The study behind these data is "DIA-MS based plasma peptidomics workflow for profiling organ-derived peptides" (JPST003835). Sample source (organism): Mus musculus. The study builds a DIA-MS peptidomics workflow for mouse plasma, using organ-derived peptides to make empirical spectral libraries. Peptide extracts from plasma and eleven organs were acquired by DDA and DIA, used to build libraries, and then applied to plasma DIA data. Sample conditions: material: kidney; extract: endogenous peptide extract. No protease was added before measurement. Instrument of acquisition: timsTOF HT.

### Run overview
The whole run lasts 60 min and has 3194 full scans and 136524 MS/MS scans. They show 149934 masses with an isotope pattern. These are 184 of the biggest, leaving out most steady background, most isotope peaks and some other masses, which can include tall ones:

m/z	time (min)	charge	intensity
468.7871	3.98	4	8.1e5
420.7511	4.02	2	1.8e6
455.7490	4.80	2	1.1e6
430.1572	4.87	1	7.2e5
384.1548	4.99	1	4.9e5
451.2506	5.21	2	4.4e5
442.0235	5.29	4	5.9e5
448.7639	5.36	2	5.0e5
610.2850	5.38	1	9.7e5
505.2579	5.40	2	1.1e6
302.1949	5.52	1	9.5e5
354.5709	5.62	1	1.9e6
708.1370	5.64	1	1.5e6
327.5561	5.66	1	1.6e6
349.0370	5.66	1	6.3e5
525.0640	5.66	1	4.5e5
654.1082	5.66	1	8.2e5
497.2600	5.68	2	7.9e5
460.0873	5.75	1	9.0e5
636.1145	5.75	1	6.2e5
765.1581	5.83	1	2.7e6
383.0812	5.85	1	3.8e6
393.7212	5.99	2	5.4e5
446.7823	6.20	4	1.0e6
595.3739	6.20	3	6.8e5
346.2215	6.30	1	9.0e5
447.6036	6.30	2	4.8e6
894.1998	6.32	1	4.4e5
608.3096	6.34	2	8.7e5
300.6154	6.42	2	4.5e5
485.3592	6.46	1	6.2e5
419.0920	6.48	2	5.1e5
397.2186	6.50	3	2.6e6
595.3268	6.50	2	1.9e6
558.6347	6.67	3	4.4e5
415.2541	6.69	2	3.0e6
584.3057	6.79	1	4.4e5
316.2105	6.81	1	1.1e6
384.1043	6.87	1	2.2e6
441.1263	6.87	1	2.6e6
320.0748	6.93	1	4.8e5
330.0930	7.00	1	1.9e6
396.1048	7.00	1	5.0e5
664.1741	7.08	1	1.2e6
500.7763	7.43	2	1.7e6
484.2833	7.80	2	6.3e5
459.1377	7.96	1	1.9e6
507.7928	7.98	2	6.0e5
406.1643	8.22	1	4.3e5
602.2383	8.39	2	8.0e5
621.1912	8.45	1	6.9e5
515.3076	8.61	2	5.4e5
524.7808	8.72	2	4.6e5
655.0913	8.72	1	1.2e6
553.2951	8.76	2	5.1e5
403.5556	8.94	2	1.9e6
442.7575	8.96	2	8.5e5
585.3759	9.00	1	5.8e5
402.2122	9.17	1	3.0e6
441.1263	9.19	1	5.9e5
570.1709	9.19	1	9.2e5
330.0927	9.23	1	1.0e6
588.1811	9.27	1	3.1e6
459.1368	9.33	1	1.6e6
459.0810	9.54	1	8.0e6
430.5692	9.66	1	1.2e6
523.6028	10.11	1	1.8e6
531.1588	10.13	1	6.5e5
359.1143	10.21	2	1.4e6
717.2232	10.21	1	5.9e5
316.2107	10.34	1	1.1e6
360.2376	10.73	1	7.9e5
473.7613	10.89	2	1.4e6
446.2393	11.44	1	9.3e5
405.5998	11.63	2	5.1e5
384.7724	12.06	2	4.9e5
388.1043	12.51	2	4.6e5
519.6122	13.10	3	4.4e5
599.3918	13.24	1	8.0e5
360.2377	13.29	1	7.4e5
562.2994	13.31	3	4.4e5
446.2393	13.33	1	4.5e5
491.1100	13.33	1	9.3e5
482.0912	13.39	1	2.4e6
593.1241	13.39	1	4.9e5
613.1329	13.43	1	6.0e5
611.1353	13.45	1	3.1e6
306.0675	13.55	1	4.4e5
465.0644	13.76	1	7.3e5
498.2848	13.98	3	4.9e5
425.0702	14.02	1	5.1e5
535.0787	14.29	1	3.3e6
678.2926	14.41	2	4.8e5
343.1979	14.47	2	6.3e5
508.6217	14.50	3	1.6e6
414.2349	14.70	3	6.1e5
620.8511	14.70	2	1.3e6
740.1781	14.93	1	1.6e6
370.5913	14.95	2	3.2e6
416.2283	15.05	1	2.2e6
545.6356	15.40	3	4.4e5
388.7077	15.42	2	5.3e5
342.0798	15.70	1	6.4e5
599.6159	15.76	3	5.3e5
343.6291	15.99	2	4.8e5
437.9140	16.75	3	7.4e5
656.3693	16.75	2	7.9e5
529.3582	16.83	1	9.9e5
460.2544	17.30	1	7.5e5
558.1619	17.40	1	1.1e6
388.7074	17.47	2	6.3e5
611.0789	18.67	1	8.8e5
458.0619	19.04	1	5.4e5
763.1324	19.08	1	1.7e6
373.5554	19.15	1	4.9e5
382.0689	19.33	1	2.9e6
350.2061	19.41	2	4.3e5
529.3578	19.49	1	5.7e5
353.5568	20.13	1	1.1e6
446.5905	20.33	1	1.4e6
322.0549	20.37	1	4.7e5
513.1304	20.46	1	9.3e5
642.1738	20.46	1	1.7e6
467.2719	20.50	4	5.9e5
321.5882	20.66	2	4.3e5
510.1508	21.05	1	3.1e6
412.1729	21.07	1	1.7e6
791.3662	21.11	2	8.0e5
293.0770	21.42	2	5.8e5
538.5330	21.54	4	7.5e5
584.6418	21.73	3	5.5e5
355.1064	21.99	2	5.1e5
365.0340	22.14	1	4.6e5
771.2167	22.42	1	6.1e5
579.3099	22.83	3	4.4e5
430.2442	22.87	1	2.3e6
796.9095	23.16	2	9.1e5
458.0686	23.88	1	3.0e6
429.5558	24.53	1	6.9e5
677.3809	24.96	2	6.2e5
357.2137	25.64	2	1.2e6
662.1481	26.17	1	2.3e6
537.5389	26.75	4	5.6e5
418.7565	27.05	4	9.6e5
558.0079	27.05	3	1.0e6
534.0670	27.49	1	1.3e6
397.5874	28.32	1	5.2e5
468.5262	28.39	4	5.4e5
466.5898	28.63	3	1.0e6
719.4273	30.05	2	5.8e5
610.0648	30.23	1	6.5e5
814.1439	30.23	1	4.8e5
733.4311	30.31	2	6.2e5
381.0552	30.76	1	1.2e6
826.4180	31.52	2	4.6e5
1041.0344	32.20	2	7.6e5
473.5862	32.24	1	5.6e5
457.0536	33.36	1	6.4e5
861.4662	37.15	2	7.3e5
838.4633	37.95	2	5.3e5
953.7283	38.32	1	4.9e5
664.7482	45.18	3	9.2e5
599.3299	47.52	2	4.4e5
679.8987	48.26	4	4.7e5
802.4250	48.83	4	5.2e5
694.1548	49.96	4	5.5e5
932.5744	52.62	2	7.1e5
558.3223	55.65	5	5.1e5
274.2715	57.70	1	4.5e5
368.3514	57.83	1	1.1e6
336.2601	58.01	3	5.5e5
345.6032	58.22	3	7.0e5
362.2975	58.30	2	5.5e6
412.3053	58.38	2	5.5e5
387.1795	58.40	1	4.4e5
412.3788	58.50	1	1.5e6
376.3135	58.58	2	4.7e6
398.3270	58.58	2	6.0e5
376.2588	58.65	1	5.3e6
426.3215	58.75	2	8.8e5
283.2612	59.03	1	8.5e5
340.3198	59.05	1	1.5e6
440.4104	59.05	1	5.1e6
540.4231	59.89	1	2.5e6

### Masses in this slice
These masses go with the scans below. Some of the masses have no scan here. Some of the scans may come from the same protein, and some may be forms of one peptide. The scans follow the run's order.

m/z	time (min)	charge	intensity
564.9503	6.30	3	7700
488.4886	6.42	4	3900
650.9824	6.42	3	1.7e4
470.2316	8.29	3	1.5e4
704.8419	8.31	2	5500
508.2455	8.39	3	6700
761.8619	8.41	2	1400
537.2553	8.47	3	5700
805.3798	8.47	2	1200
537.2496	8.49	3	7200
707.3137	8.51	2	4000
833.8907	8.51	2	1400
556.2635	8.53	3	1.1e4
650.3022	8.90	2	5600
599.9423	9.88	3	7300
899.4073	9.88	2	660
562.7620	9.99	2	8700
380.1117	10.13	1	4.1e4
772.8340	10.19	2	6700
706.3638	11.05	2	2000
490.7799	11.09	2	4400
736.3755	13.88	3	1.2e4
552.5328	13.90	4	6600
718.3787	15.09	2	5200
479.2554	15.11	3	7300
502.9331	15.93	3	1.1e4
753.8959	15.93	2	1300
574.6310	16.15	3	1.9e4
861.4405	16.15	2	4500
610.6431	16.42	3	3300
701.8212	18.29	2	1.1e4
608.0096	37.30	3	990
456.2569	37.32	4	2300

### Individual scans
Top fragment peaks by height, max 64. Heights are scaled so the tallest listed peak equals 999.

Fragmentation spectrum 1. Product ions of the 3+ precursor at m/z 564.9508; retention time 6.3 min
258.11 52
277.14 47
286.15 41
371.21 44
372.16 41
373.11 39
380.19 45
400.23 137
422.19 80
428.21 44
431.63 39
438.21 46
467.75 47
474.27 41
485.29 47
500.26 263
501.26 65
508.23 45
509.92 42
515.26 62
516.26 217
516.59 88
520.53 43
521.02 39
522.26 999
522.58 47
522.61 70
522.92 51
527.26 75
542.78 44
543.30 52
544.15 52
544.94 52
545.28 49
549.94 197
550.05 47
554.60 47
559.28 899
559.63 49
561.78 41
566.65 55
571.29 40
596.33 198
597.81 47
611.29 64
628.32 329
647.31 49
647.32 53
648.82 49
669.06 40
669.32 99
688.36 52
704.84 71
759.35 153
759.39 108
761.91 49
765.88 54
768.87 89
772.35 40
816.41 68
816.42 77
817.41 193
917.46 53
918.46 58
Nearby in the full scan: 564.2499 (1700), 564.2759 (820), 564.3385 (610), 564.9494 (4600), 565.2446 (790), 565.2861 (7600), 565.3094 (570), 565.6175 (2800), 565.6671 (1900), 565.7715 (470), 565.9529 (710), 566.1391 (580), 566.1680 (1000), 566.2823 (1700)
Top hit: RGASQAGMTGYGRPRQ (prob. 90%)
From: Transgelin (Tagln, P37804)
Peak annotations: b6 2+ (286.15); y6-NH3 2+ (380.19); y3 (400.23); b9-NH3 2+ (422.19); y8 2+ (467.75); b5 (500.26); a6 (543.30); parent-NH3 3+ (559.28); y10 2+ (561.78); b6 (571.29); y5-NH3 (596.33); b7-NH3 (611.29); b7 (628.32); b13 2+ (647.31); y13 2+ (704.84); b8 (759.35); y6-NH3 (759.39); y15 2+ (768.87); y7-NH3 (816.41); y8-NH3 (917.46); y8-NH3 M+1 (918.46)

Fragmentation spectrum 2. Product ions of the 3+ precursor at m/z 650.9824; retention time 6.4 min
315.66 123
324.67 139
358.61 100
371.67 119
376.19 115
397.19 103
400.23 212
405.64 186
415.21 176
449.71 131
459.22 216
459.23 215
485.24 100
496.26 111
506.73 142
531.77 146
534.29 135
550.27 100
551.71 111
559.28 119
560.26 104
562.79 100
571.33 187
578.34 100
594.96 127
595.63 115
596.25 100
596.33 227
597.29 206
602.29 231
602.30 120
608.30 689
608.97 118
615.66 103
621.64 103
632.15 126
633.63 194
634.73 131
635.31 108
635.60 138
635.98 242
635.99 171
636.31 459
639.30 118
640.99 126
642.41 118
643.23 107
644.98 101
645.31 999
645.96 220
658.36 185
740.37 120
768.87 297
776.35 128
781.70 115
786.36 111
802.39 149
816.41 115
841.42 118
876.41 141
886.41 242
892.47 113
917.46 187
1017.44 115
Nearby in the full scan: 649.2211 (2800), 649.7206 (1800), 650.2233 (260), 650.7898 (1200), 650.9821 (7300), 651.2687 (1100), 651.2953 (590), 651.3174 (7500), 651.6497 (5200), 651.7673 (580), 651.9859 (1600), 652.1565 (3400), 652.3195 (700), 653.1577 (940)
Compared with scan 1, this peptide measures about 258.09 Da heavier. Recurring here: scan 1's y3 and y15 2+. Shifted by that mass, divided by the ion's charge: scan 1's b7 to 886.41 (b10 here), b8 to 1017.44 (b11 here), b13 2+ to 776.35 (b16 2+ here).
Top hit: GSNRGASQAGMTGYGRPRQ (prob. 90%)
From: Transgelin (Tagln, P37804)
Peak annotations: y3 (400.23); b4 (415.21); y8-NH3 2+ (459.23); y5-NH3 (596.33); y11 2+ (597.29); parent-H2O 3+ (644.98); parent-NH3 3+ (645.31); y14 2+ (740.37); y15 2+ (768.87); b16 2+ (776.35); y7-NH3 (816.41); b10 (886.41); y8-NH3 (917.46); b11 (1017.44)

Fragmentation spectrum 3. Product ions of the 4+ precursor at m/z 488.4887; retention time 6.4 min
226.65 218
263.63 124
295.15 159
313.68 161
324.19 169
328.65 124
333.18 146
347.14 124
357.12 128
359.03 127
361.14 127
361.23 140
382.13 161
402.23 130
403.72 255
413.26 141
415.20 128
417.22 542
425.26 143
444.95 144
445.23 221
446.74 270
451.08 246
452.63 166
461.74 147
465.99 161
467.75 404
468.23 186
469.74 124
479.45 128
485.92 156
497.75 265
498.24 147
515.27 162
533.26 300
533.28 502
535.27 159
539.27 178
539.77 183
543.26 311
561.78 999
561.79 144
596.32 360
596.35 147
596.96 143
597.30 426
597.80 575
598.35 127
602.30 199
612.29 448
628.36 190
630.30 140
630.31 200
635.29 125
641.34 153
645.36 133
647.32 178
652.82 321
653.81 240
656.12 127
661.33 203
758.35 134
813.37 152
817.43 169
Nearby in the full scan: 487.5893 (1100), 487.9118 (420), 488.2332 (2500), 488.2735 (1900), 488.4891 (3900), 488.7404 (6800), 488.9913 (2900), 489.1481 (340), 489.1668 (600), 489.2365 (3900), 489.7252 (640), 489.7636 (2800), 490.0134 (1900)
Relative to scan 1, the neutral mass is about 258.10 Da heavier. Shared peaks include scan 1's y8 2+ and y10 2+. Shifted by that mass: that scan's b5 to 758.35 (b8 here).
Top hit: GSNRGASQAGMTGYGRPRQ (prob. 99%)
From: Transgelin (Tagln, P37804)
Peak annotations: internal-GMTG (347.14); b4 (415.20); y7 2+ (417.22); y8 2+ (467.75); a6 (515.27); y9 2+ (533.26); b6 (543.26); y10 2+ (561.78); y5-NH3 (596.32); y11 2+ (597.30); y11 2+ M+1 (597.80); b18 3+ (602.30); b7-H2O (612.29); b7 (630.30); y12-NH3 2+ (652.82); y12 2+ (661.33); b8 (758.35)

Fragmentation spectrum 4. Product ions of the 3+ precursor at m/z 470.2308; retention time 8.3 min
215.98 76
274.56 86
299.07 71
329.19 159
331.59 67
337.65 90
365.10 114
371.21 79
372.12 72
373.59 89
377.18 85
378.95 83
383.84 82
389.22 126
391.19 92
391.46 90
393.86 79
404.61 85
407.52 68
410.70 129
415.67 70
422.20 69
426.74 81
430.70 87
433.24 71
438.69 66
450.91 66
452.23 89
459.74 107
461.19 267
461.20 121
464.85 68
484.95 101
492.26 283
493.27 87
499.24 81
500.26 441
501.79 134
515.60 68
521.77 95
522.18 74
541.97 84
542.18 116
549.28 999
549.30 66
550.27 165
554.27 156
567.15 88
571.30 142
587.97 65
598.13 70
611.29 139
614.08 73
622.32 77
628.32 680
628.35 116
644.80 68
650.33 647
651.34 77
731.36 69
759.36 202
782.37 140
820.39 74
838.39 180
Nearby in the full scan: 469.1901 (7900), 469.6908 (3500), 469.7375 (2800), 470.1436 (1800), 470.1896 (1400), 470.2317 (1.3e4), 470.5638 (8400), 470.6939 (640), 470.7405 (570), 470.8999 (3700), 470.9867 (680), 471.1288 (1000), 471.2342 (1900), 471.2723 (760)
Relative to scan 1, this peptide measures about 284.16 Da lighter. Shared peaks include scan 1's b5, b6, b7 and b8.
Top hit: RGASQAGMTGYGRP (prob. 99%)
From: Transgelin (Tagln, P37804)
Peak annotations: y3 (329.19); y7 2+ (391.19); y8-H2O 2+ (410.70); b9-NH3 2+ (422.20); b9 2+ (430.70); y4 (492.26); b5 (500.26); y5 (549.28); b6-NH3 (554.27); b6 (571.30); b7-NH3 (611.29); b7 (628.32); y6 (650.33); a8 (731.36); b8 (759.36); y8 (838.39)

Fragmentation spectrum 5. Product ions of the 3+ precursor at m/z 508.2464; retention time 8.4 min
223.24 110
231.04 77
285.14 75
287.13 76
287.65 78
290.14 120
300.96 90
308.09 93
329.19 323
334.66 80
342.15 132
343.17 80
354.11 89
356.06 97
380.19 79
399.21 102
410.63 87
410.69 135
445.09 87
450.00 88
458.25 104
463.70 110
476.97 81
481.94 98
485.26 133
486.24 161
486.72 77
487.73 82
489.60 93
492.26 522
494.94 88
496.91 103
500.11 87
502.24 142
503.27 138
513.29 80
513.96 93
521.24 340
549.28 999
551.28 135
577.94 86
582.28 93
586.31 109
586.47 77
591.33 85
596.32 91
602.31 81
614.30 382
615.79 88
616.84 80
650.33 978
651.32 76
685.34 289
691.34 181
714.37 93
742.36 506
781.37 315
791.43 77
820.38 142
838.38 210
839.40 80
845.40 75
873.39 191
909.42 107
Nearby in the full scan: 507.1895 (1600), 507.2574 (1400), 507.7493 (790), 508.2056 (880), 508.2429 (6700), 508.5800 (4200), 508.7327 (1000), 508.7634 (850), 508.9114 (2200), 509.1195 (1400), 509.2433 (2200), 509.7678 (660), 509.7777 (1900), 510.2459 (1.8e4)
Relative to scan 4, the neutral mass is about 114.05 Da heavier. The peaks in common include that scan's y3, y4, y5, y6 and y8. Shifted by that mass, divided by the ion's charge: scan 4's b5 to 614.30 (b6 here), b6 to 685.34 (b7 here), b7 to 742.36 (b8 here), b8 to 873.39 (b9 here), b9 2+ to 487.73 (b10 2+ here).
Top hit: NRGASQAGMTGYGRP (prob. 99%)
From: Transgelin (Tagln, P37804)
Peak annotations: internal-ASQ (287.13); y3 (329.19); b7-NH3 2+ (334.66); b7 2+ (343.17); b4 (399.21); y8-H2O 2+ (410.69); b5 (486.24); b10 2+ (487.73); y4 (492.26); parent-H2O 3+ (502.24); y5 (549.28); a6 (586.31); b6 (614.30); y6 (650.33); b7 (685.34); a8 (714.37); b8 (742.36); y7 (781.37); y8-H2O (820.38); y8 (838.38); a9 (845.40); b9 (873.39); y9 (909.42)

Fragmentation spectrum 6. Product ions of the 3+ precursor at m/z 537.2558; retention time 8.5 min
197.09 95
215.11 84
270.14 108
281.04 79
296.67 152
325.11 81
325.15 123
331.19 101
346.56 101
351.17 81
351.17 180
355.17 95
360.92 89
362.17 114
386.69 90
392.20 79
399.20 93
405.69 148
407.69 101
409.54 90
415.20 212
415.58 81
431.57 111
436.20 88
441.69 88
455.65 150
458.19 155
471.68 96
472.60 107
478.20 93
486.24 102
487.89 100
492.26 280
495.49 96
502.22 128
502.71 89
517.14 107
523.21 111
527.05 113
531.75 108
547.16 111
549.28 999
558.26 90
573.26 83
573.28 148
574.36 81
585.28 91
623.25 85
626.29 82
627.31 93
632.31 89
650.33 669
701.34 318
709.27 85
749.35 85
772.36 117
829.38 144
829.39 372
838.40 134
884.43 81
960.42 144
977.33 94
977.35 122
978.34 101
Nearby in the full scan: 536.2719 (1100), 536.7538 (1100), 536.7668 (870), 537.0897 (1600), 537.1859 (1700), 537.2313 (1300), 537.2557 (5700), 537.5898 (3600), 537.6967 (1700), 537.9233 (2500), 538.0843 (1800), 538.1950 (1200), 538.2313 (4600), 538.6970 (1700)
Against scan 5, the neutral mass is about 87.03 Da heavier. The peaks in common include that scan's y4, y5 and y6. Moved by the same mass, divided by the ion's charge: that scan's b4 to 486.24 (b5 here), b5 to 573.28 (b6 here), b6 to 701.34 (b7 here), b7 to 772.36 (b8 here), b7 2+ to 386.69 (b8 2+ here).
Top hit: SNRGASQAGMTGYGRP (prob. 99%)
From: Transgelin (Tagln, P37804)
Peak annotations: b7 2+ (351.17); b8 2+ (386.69); b4 (415.20); b5 (486.24); y4 (492.26); y5 (549.28); b6 (573.28); y6-H2O (632.31); y6 (650.33); b7 (701.34); b8 (772.36); b9 (829.39); y8 (838.40); b10 (960.42)

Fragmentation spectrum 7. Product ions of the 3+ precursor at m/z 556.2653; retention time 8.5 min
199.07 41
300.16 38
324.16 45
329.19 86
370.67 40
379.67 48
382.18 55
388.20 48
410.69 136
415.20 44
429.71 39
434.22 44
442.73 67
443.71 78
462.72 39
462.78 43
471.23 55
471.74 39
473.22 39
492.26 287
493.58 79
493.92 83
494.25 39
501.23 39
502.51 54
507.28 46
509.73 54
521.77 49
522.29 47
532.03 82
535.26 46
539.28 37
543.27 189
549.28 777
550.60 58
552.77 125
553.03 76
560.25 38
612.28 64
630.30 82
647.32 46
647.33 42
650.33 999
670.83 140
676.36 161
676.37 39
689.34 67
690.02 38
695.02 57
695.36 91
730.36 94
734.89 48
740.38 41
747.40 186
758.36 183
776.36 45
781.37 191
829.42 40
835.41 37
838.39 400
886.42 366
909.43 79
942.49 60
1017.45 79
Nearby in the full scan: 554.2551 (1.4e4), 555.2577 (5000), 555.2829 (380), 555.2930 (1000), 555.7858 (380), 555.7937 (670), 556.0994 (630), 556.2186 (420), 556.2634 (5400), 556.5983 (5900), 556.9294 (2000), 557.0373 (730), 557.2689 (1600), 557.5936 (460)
Relative to scan 6, the neutral mass is about 57.03 Da heavier. Shared peaks include that scan's y4, y5, y6 and y8. Moved by the same mass: scan 6's b5 to 543.27 (b6 here), b6 to 630.30 (b7 here), b7 to 758.36 (b8 here), b9 to 886.42 (b10 here), b10 to 1017.45 (b11 here).
Top hit: GSNRGASQAGMTGYGRP (prob. 99%)
From: Transgelin (Tagln, P37804)
Peak annotations: y3 (329.19); b8-H2O 2+ (370.67); b8 2+ (379.67); y7-H2O 2+ (382.18); y8-H2O 2+ (410.69); b4 (415.20); internal-GYGR (434.22); b10 2+ (443.71); y4 (492.26); b6 (543.27); y5 (549.28); parent-NH3 3+ (550.60); b7-H2O (612.28); b7 (630.30); y6 (650.33); a8 (730.36); b8 (758.36); b16 2+ (776.36); y7 (781.37); y8 (838.39); b10 (886.42); y9 (909.43); b11 (1017.45)

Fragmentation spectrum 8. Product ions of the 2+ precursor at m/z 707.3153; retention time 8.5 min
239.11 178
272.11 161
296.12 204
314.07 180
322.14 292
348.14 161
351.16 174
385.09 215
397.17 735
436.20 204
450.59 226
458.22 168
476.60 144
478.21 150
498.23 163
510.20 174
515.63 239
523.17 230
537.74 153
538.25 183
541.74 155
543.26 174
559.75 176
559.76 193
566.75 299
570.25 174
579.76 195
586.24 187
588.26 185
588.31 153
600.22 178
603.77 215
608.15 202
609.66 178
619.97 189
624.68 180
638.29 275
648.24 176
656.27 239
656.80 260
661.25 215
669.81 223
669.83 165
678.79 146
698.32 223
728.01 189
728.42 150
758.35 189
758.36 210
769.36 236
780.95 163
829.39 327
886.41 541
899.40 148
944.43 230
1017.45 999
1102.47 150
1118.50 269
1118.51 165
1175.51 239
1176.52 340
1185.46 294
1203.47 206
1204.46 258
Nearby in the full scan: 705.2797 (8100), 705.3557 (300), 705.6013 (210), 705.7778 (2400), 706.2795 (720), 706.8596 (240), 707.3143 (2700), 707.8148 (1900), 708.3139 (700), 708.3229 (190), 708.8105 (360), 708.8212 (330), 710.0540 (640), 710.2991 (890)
Relative to scan 7, this peptide measures about 253.16 Da lighter. Recurring here: that scan's b6, b8, b10 and b11. Moved by the same mass: scan 7's y5 to 296.12 (y3 here), y6 to 397.17 (y4 here), y9 to 656.27 (y7 here).
Top hit: GSNRGASQAGMTGYG (prob. 99%)
From: Transgelin (Tagln, P37804)
Peak annotations: y2 (239.11); y3 (296.12); y4 (397.17); y5-H2O (510.20); b6 (543.26); b12 2+ (559.75); b13-NH3 2+ (579.76); b13 2+ (588.26); y7 (656.27); y14 2+ (678.79); b8 (758.36); b9 (829.39); b10 (886.41); b11 (1017.45); b12 (1118.50); b13 (1175.51); b13 M+1 (1176.52)

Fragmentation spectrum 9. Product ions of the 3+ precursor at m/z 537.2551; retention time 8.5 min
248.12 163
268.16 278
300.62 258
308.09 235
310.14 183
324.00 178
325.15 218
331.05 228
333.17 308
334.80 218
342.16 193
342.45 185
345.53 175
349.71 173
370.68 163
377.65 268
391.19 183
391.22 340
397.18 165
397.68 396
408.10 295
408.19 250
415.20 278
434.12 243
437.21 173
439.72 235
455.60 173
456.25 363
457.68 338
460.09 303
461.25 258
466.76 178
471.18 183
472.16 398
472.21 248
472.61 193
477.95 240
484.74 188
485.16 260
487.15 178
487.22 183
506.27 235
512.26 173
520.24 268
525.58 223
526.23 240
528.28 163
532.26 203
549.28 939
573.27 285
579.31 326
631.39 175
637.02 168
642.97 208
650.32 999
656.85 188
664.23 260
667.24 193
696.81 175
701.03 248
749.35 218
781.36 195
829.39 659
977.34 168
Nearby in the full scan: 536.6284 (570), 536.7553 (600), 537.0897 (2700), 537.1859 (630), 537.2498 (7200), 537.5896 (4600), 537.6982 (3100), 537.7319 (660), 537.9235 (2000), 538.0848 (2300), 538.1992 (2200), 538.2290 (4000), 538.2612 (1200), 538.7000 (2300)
The same precursor as scan 6 and at about the same time. The peaks in common include scan 6's b4, b6, b9, y5 and y6.
Top hit: SNRGASQAGMTGYGRP (prob. 90%)
From: Transgelin (Tagln, P37804)
Peak annotations: b7-H2O 2+ (342.16); y7 2+ (391.19); b4 (415.20); b10-NH3 2+ (472.21); y5 (549.28); b6 (573.27); y6 (650.32); y7 (781.36); b9 (829.39)

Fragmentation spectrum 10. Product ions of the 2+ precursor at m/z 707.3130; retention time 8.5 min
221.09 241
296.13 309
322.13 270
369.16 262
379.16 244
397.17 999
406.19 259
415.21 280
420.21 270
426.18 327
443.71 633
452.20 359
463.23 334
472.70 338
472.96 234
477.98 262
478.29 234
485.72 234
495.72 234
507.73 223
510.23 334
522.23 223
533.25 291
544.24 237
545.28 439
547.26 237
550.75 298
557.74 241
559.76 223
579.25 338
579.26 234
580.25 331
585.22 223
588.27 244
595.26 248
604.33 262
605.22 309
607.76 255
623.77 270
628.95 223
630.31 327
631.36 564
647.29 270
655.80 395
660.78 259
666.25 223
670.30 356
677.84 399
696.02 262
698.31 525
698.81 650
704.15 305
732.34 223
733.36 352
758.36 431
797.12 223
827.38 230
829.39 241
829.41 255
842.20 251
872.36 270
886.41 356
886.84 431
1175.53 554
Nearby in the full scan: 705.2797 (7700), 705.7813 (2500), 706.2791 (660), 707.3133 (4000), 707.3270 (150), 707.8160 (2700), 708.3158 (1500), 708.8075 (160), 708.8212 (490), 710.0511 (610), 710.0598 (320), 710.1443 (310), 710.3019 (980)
The same precursor as scan 8 and at about the same time. The peaks in common include scan 8's b8, b9, b10, b12 2+, b13, b13 2+, y3 and y4.
Top hit: GSNRGASQAGMTGYG (prob. 99%)
From: Transgelin (Tagln, P37804)
Peak annotations: y2-H2O (221.09); y3 (296.13); y4-H2O (379.16); y4 (397.17); b9-H2O 2+ (406.19); b4 (415.21); b10 2+ (443.71); b12-H2O 2+ (550.75); b12 2+ (559.76); b13-H2O 2+ (579.26); y6 (585.22); b13 2+ (588.27); b7 (630.31); b14-H2O 2+ (660.78); y14-NH3 2+ (670.30); parent-H2O 2+ (698.31); parent-NH3 2+ (698.81); b8 (758.36); b9 (829.39); b10 (886.41); b13 (1175.53)

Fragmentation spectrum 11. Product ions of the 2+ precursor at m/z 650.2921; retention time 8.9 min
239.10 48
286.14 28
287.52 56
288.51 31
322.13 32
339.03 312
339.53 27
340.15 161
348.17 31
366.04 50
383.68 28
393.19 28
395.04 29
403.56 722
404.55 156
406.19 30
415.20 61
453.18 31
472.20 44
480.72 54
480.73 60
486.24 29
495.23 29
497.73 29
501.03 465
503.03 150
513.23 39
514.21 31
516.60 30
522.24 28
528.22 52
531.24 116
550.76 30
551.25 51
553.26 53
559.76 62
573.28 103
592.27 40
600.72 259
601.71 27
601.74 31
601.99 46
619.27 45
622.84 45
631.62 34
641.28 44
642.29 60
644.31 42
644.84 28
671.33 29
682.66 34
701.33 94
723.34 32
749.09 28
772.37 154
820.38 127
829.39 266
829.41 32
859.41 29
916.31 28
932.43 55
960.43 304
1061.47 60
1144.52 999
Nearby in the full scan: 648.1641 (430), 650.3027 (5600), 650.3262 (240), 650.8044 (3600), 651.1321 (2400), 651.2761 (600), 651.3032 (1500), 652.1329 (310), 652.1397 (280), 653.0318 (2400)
Against scan 10, the neutral mass is about 114.04 Da lighter. Moved by the same mass, divided by the ion's charge: scan 10's b10 to 772.37 (b8 here), b13 to 1061.47 (b11 here), b13 2+ to 531.24 (b11 2+ here).
Top hit: SNRGASQAGMTGY (prob. 99%)
From: Transgelin (Tagln, P37804)
Peak annotations: y2 (239.10); y3-H2O (322.13); y3 (340.15); b9-H2O 2+ (406.19); b4 (415.20); y4-H2O (453.18); b10-NH3 2+ (472.20); b10 2+ (480.72); b5 (486.24); b11-H2O 2+ (522.24); y5 (528.22); b11 2+ (531.24); b12-H2O 2+ (550.76); b12-NH3 2+ (551.25); b12 2+ (559.76); b6 (573.28); parent-H2O 2+ (641.28); b7 (701.33); b8 (772.37); b9 (829.39); a10 (932.43); b10 (960.43); b11 (1061.47)

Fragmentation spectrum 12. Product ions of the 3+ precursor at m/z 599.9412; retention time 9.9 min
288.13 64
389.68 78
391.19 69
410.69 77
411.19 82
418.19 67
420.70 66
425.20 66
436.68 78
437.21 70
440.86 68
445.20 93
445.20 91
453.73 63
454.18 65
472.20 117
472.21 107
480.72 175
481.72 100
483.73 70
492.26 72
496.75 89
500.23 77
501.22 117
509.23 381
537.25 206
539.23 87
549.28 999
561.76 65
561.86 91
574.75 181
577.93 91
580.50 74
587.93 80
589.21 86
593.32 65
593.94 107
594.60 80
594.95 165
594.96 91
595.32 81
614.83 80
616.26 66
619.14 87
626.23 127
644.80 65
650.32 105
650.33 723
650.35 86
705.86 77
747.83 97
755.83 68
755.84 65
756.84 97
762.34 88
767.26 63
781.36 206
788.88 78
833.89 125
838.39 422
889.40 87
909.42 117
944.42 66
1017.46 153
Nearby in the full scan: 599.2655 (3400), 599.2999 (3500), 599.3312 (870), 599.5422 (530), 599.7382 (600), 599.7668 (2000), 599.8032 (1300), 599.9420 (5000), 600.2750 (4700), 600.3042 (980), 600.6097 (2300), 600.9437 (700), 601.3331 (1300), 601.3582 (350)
Against scan 7, the neutral mass is about 131.03 Da heavier. Shared peaks include that scan's y4, y5, y6, y7, y8 and y9. Moved by the same mass, divided by the ion's charge: scan 7's b8 to 889.40 (b9 here), b10 to 1017.46 (b11 here), b10 2+ to 509.23 (b11 2+ here).
Top hit: MGSNRGASQAGMTGYGRP (prob. 90%)
From: Transgelin (Tagln, P37804)
Peak annotations: y7 2+ (391.19); y8-H2O 2+ (410.69); y8-NH3 2+ (411.19); b9-NH3 2+ (436.68); b9 2+ (445.20); b10-NH3 2+ (472.21); b10 2+ (480.72); y4 (492.26); b11-H2O 2+ (500.23); b11 2+ (509.23); y5 (549.28); b12 2+ (574.75); parent-H2O 3+ (593.94); y6 (650.33); y7 (781.36); y17 2+ (833.89); y8 (838.39); b9 (889.40); y9 (909.42); b11 (1017.46)

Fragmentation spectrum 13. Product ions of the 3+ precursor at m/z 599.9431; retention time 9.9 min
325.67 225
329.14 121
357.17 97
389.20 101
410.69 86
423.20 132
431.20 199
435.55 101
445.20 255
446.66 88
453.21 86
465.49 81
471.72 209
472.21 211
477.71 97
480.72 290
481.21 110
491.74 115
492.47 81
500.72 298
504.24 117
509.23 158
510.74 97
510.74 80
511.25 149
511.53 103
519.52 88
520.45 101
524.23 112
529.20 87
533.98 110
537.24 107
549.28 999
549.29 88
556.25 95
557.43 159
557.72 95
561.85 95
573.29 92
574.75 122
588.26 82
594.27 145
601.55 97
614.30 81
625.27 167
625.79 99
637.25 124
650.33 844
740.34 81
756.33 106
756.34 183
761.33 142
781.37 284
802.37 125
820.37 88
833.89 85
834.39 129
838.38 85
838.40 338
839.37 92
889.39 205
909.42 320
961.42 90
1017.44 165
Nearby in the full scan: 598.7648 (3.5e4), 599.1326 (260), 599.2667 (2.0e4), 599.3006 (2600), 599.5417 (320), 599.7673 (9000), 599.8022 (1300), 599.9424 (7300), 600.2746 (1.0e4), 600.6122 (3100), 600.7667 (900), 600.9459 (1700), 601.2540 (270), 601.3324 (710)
Same precursor as scan 12 and at about the same time. The peaks in common include scan 12's b11 2+, b12 2+, y5, y6, y7, y8, y9 and y17 2+.
Top hit: MGSNRGASQAGMTGYGRP (prob. 90%)
From: Transgelin (Tagln, P37804)
Peak annotations: y6 2+ (325.67); b7-NH3 2+ (329.14); y8-H2O 2+ (410.69); b9 2+ (445.20); b10-H2O 2+ (471.72); b10-NH3 2+ (472.21); b10 2+ (480.72); b11-NH3 2+ (500.72); b11 2+ (509.23); y10-NH3 2+ (510.74); y5 (549.28); b12 2+ (574.75); parent-NH3 3+ (594.27); b13 2+ (625.27); y6 (650.33); b8 (761.33); y7 (781.37); y8-H2O (820.37); y17 2+ (833.89); y17 2+ M+1 (834.39); y8 (838.38); b9 (889.39); y9 (909.42); b11 (1017.44)

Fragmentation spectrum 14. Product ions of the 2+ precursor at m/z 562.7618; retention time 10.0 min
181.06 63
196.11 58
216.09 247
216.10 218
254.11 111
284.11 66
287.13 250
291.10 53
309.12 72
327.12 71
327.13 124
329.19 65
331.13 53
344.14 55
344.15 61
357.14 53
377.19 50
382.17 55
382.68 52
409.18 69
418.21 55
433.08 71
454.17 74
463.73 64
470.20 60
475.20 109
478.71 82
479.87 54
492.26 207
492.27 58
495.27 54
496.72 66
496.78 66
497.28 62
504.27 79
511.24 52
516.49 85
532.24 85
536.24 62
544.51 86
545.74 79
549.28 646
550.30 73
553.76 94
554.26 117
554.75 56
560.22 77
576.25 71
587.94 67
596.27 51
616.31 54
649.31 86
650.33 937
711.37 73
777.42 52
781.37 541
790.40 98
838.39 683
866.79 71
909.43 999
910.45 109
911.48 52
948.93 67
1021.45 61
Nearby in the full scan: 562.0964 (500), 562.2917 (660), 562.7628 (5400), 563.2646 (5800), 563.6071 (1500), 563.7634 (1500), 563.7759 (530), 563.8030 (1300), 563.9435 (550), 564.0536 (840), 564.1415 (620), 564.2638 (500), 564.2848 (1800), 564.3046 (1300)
Against scan 4, the neutral mass is about 284.16 Da lighter. Recurring here: scan 4's y3, y4, y5, y6 and y8. Shifted by that mass: that scan's b5 to 216.10 (b2 here), b6 to 287.13 (b3 here), b7 to 344.15 (b4 here), b8 to 475.20 (b5 here).
Top hit: SQAGMTGYGRP (prob. 99%)
From: Transgelin (Tagln, P37804)
Peak annotations: b2 (216.10); b3 (287.13); b4-NH3 (327.13); y3 (329.19); b4 (344.15); internal-YGR (377.19); b5 (475.20); y4 (492.26); b10-NH3 2+ (496.72); y5 (549.28); parent-H2O 2+ (553.76); parent-H2O 2+ M+1 (554.26); b6 (576.25); y6 (650.33); y7 (781.37); y8 (838.39); y9 (909.43)

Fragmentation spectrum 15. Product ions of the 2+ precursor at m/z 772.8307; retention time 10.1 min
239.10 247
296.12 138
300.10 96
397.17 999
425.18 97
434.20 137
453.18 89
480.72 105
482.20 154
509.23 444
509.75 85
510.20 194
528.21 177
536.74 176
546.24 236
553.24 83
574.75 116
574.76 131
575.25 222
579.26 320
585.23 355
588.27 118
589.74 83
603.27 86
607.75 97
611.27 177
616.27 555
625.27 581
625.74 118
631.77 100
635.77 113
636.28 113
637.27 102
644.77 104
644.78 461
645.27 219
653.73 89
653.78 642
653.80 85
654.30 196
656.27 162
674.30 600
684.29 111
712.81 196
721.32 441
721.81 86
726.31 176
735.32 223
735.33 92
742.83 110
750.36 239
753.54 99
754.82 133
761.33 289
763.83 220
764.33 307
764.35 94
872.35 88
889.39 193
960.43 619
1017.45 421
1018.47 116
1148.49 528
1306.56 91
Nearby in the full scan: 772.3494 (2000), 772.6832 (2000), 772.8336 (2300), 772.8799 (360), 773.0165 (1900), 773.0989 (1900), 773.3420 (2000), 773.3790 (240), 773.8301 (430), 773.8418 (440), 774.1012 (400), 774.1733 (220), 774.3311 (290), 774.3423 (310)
Compared with scan 8, this peptide measures about 131.03 Da heavier. The peaks in common include that scan's y3, y4 and y7. Shifted by that mass: that scan's b6 to 674.30 (b7 here), b8 to 889.39 (b9 here), b9 to 960.43 (b10 here), b10 to 1017.45 (b11 here), b11 to 1148.49 (b12 here).
Top hit: MGSNRGASQAGMTGYG (prob. 99%)
From: Transgelin (Tagln, P37804)
Peak annotations: y3 (296.12); y4 (397.17); b10 2+ (480.72); b11 2+ (509.23); y5-H2O (510.20); y5 (528.21); b5 (546.24); b12 2+ (574.75); y6 (585.23); b6 (603.27); b13-H2O 2+ (616.27); b13 2+ (625.27); b14-H2O 2+ (644.78); b14-NH3 2+ (645.27); b14 2+ (653.78); y7 (656.27); b7 (674.30); b15-H2O 2+ (726.31); b15 2+ (735.32); b8 (761.33); parent-H2O 2+ (763.83); parent-H2O 2+ M+1 (764.33); b9 (889.39); b10 (960.43); b11 (1017.45); b12 (1148.49); b14 (1306.56)

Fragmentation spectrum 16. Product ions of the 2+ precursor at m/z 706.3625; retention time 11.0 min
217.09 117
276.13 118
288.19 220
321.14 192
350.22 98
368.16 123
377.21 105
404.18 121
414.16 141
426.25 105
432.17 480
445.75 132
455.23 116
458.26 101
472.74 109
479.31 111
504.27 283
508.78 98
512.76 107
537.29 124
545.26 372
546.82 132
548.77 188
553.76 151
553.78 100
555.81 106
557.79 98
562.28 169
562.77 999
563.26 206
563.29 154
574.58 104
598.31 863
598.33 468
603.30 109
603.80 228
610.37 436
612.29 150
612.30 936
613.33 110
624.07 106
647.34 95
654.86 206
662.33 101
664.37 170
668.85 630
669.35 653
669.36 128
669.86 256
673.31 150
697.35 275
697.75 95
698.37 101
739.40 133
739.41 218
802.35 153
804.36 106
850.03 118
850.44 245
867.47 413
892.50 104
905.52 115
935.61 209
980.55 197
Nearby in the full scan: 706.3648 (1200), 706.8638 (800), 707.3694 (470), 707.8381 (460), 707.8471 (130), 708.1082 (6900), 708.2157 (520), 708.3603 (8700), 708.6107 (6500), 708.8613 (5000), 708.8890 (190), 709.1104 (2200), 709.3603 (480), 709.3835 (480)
Top hit: TDSQLQEGKHVIG (prob. 99%)
From: Transgelin (Tagln, P37804)
Peak annotations: b2 (217.09); y3 (288.19); internal-HVI (350.22); a4 (404.18); b4-H2O (414.16); b4 (432.17); b5 (545.26); b10-H2O 2+ (553.76); b10 2+ (562.77); y11 2+ (598.33); b11-H2O 2+ (603.30); y6 (610.37); b11 2+ (612.30); y12-NH3 2+ (647.34); b12 2+ (668.85); b12 2+ M+1 (669.35); b6 (673.31); parent-H2O 2+ (697.35); y7 (739.41); b7 (802.35); y8-NH3 (850.44); y8 (867.47); y9 (980.55)

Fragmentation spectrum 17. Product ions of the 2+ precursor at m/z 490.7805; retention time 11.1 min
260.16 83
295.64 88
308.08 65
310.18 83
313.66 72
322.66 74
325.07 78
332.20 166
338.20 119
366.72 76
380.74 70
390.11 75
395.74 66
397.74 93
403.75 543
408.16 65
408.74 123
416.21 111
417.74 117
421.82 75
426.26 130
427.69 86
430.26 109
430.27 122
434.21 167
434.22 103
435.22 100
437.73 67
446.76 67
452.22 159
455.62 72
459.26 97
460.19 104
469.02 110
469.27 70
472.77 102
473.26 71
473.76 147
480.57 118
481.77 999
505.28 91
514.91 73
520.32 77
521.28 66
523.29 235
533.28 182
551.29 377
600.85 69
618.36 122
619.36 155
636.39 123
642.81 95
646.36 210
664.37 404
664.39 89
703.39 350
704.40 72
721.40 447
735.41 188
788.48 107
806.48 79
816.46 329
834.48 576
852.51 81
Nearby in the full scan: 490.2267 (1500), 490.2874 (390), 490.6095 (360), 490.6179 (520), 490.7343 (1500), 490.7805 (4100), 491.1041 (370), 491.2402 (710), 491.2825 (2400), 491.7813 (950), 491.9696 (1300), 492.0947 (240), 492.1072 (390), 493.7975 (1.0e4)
Top hit: EGKHVIGLQ (prob. 99%)
From: Transgelin (Tagln, P37804)
Peak annotations: y2 (260.16); y7 2+ (397.74); b8-H2O 2+ (408.74); b8 2+ (417.74); y8 2+ (426.26); y4 (430.27); b4-H2O (434.22); b4 (452.22); parent-H2O 2+ (481.77); a5 (523.29); b5-H2O (533.28); b5 (551.29); b6-H2O (646.36); b6 (664.37); b7-H2O (703.39); b7 (721.40); a8 (806.48); b8-H2O (816.46); b8 (834.48)

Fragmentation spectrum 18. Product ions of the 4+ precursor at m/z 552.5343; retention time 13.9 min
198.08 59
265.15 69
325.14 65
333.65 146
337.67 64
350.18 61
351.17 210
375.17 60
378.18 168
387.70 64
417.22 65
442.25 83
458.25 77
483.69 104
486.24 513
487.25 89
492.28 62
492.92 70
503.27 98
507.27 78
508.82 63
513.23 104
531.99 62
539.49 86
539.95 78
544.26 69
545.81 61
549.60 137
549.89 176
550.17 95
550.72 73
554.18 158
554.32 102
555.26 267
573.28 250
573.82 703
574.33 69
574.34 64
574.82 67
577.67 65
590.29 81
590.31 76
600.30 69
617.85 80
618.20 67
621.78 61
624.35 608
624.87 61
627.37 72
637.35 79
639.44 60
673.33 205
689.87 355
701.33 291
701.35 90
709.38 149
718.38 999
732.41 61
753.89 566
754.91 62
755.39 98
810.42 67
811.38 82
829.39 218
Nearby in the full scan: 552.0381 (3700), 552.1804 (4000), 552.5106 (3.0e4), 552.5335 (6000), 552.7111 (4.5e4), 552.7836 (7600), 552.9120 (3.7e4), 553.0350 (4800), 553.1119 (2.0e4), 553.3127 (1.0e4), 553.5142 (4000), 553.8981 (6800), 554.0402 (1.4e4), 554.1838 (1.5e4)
Against scan 6, the neutral mass is about 597.36 Da heavier. The peaks in common include that scan's b5, b6, b7, b7 2+ and b9.
Top hit: SNRGASQAGMTGYGRPRQIIS (prob. 90%)
From: Transgelin (Tagln, P37804)
Peak annotations: b7 2+ (351.17); b8-NH3 2+ (378.18); a5 (458.25); b5 (486.24); b6-H2O (555.26); b6 (573.28); y10 2+ (573.82); y11 2+ (624.35); a7 (673.33); y12 2+ (689.87); b7 (701.33); b20 3+ (701.35); y13-H2O 2+ (709.38); y13 2+ (718.38); y14 2+ (753.89); b9-H2O (811.38); b9 (829.39)

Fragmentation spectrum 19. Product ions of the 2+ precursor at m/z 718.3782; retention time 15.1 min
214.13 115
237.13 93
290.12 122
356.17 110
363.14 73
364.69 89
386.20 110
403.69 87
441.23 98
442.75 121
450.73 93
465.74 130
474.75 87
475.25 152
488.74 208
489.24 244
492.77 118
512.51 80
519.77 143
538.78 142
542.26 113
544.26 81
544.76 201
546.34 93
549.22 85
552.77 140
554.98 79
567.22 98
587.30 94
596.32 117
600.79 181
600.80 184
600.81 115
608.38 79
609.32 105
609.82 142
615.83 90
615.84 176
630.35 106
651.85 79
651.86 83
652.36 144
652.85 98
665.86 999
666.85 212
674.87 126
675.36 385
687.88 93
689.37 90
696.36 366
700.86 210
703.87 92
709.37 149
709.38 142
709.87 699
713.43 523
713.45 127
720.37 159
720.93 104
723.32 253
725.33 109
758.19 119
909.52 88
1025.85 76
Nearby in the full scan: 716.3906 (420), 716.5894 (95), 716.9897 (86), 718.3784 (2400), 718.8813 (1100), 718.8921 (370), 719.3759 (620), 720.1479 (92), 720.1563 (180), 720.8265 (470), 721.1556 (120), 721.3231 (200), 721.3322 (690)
Top hit: GMTGYGRPRQIIS (prob. 99%)
From: Transgelin (Tagln, P37804)
Peak annotations: b3 (290.12); b9 2+ (488.74); b9 2+ M+1 (489.24); b10-NH3 2+ (544.26); b10 2+ (552.77); b6 (567.22); b11-NH3 2+ (600.80); b11 2+ (609.32); b11 2+ M+1 (609.82); y11-NH3 2+ (615.83); b12 2+ (665.86); parent-H2O 2+ (709.37); parent-NH3 2+ (709.87); y6 (713.43); b7 (723.32); y8-NH3 (909.52)

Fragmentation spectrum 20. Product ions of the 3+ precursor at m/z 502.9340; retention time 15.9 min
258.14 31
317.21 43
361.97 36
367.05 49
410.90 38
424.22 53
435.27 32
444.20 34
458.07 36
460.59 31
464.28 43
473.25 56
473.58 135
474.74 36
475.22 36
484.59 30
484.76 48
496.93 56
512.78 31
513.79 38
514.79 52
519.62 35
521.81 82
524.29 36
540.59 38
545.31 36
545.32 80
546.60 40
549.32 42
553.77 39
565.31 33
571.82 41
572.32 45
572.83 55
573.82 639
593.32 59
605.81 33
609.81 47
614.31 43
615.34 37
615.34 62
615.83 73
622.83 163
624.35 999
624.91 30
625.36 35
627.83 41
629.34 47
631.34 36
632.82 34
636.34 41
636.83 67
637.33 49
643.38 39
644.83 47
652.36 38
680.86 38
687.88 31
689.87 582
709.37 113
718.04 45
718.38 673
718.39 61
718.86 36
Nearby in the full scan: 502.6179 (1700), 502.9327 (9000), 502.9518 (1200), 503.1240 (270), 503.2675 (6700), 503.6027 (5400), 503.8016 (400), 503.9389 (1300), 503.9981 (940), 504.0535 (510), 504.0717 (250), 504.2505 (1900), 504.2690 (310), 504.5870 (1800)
Against scan 18, this peptide measures about 700.33 Da lighter. Recurring here: scan 18's y10 2+, y11 2+, y12 2+ and y13 2+.
Top hit: AGMTGYGRPRQIIS (prob. 99%)
From: Transgelin (Tagln, P37804)
Peak annotations: parent-H2O 3+ (496.93); y9 2+ (545.32); y10 2+ (573.82); y11-H2O 2+ (615.34); y11-NH3 2+ (615.83); y11 2+ (624.35); b12 2+ (644.83); y12-H2O 2+ (680.86); y12 2+ (689.87); y13-H2O 2+ (709.37); y13 2+ (718.38)

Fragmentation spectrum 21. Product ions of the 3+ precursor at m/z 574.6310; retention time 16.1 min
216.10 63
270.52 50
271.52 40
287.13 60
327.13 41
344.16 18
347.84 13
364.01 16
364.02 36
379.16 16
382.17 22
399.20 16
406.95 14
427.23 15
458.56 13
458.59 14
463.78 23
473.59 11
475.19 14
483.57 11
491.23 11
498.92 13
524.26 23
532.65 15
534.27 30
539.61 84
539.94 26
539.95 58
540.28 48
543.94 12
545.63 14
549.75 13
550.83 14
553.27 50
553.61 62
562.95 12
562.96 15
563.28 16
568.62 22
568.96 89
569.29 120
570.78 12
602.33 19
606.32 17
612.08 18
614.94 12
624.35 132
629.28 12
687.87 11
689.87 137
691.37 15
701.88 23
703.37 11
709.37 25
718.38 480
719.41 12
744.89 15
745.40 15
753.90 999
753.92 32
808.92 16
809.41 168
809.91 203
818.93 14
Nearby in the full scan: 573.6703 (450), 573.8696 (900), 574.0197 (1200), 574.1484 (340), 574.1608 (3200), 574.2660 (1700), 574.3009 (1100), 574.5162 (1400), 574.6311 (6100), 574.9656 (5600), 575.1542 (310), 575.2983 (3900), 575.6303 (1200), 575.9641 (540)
Compared with scan 20, the neutral mass is about 215.09 Da heavier. The peaks in common include scan 20's y11 2+, y12 2+ and y13 2+.
Top hit: SQAGMTGYGRPRQIIS (prob. 90%)
From: Transgelin (Tagln, P37804)
Peak annotations: b2 (216.10); b3 (287.13); b4-NH3 (327.13); b4 (344.16); internal-TGYG (379.16); y8 2+ (463.78); b5 (475.19); parent-H2O 3+ (568.62); parent-NH3 3+ (568.96); parent-NH3 3+ M+1 (569.29); y11 2+ (624.35); y12 2+ (689.87); y13-H2O 2+ (709.37); y13 2+ (718.38); y14-H2O 2+ (744.89); y14 2+ (753.90); b15 2+ (808.92); y15-NH3 2+ (809.41); y15-NH3 2+ M+1 (809.91)

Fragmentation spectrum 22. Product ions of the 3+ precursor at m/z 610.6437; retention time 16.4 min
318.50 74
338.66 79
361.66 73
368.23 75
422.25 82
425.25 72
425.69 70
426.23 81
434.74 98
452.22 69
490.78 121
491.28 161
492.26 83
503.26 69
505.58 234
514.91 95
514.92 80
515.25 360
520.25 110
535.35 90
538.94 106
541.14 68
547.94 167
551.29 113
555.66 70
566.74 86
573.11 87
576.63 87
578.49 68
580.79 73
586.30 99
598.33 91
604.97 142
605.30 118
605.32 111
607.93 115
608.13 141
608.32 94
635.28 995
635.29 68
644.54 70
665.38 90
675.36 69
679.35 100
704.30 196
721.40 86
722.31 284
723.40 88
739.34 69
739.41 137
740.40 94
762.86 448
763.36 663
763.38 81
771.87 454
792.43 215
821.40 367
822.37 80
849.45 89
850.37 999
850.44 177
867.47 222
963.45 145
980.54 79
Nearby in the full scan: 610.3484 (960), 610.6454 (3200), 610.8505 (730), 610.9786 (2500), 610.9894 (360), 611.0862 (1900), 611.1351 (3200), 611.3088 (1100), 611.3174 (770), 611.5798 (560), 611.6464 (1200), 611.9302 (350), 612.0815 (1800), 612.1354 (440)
Against scan 16, this peptide measures about 418.20 Da heavier. The peaks in common include that scan's y7, y8, y9 and y11 2+. Shifted by that mass, divided by the ion's charge: that scan's b2 to 635.28 (b5 here), b4 to 850.37 (b7 here), b5 to 963.45 (b8 here), b10 2+ to 771.87 (b13 2+ here), b11 2+ to 821.40 (b14 2+ here).
Top hit: RDFTDSQLQEGKHVIG (prob. 99%)
From: Transgelin (Tagln, P37804)
Peak annotations: b6 2+ (361.66); internal-GKHV (422.25); y4 (425.25); b7 2+ (425.69); y9 2+ (490.78); a4 (492.26); b4 (520.25); y11 2+ (598.33); parent-NH3 3+ (604.97); b5 (635.28); b6-H2O (704.30); y7-H2O (721.40); b6 (722.31); y7 (739.41); b13-H2O 2+ (762.86); b13-NH3 2+ (763.36); b13 2+ (771.87); b14 2+ (821.40); a7 (822.37); y8-H2O (849.45); b7 (850.37); y8-NH3 (850.44); y8 (867.47); b8 (963.45); y9 (980.54)

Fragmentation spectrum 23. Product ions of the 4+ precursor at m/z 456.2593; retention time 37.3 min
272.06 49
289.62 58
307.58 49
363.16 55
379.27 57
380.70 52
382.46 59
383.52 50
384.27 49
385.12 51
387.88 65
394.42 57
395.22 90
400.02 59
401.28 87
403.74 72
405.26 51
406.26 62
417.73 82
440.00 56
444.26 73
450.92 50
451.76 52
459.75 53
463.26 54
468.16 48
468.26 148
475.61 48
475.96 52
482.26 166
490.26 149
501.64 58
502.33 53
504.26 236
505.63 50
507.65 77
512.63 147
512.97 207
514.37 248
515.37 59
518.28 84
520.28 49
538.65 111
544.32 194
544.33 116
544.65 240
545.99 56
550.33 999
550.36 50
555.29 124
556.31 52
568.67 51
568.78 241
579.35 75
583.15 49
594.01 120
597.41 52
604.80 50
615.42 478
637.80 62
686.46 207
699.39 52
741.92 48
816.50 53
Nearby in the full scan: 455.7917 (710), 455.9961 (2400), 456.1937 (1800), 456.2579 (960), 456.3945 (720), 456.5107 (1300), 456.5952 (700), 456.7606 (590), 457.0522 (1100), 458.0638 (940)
Top hit: [+42.0106]-MEALRRAHEATLRLL (prob. 90%)
From: Uncharacterized protein C15orf61 homolog (Q0VG49)
Peak annotations: y3 (401.28); b8 2+ (504.26); y4 (514.37); y14 3+ (550.33); b9 2+ (568.78); y5-H2O (597.41); y5 (615.42); y6 (686.46)

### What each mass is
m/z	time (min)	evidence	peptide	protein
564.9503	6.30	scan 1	RGASQAGMTGYGRPRQ	Tagln
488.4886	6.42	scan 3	GSNRGASQAGMTGYGRPRQ	Tagln
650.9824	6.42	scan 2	GSNRGASQAGMTGYGRPRQ	Tagln
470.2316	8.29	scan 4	RGASQAGMTGYGRP	Tagln
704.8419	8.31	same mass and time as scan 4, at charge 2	RGASQAGMTGYGRP	Tagln
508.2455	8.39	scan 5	NRGASQAGMTGYGRP	Tagln
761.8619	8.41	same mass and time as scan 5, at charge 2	NRGASQAGMTGYGRP	Tagln
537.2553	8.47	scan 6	SNRGASQAGMTGYGRP	Tagln
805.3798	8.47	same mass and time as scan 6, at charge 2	SNRGASQAGMTGYGRP	Tagln
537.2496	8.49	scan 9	SNRGASQAGMTGYGRP	Tagln
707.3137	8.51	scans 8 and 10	GSNRGASQAGMTGYG	Tagln
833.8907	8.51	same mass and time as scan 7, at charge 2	GSNRGASQAGMTGYGRP	Tagln
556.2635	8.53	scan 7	GSNRGASQAGMTGYGRP	Tagln
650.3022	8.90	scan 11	SNRGASQAGMTGY	Tagln
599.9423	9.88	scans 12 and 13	MGSNRGASQAGMTGYGRP	Tagln
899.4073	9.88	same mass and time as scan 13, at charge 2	MGSNRGASQAGMTGYGRP	Tagln
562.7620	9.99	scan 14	SQAGMTGYGRP	Tagln
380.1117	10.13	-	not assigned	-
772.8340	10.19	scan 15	MGSNRGASQAGMTGYG	Tagln
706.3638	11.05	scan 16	TDSQLQEGKHVIG	Tagln
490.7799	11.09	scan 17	EGKHVIGLQ	Tagln
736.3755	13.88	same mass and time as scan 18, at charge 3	SNRGASQAGMTGYGRPRQIIS	Tagln
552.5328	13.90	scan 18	SNRGASQAGMTGYGRPRQIIS	Tagln
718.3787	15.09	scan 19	GMTGYGRPRQIIS	Tagln
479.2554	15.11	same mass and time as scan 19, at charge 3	GMTGYGRPRQIIS	Tagln
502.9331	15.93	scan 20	AGMTGYGRPRQIIS	Tagln
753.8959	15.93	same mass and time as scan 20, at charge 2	AGMTGYGRPRQIIS	Tagln
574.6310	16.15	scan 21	SQAGMTGYGRPRQIIS	Tagln
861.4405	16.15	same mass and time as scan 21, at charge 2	SQAGMTGYGRPRQIIS	Tagln
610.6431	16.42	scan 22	RDFTDSQLQEGKHVIG	Tagln
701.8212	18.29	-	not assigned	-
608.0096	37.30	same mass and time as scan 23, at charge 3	[+42.0106]-MEALRRAHEATLRLL	Uncharacterized protein C15orf61 homolog (Q0VG49)
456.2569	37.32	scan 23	[+42.0106]-MEALRRAHEATLRLL	Uncharacterized protein C15orf61 homolog (Q0VG49)

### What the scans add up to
- Scans 1, 2, 3, 4, 5, 6, 7, 8, 9, 10, 11, 12, 13, 14, 15, 16, 17, 18, 19, 20, 21 and 22: 18 peptides of Transgelin (Tagln, P37804). These scans cover residues 161-201 of its 201 residues.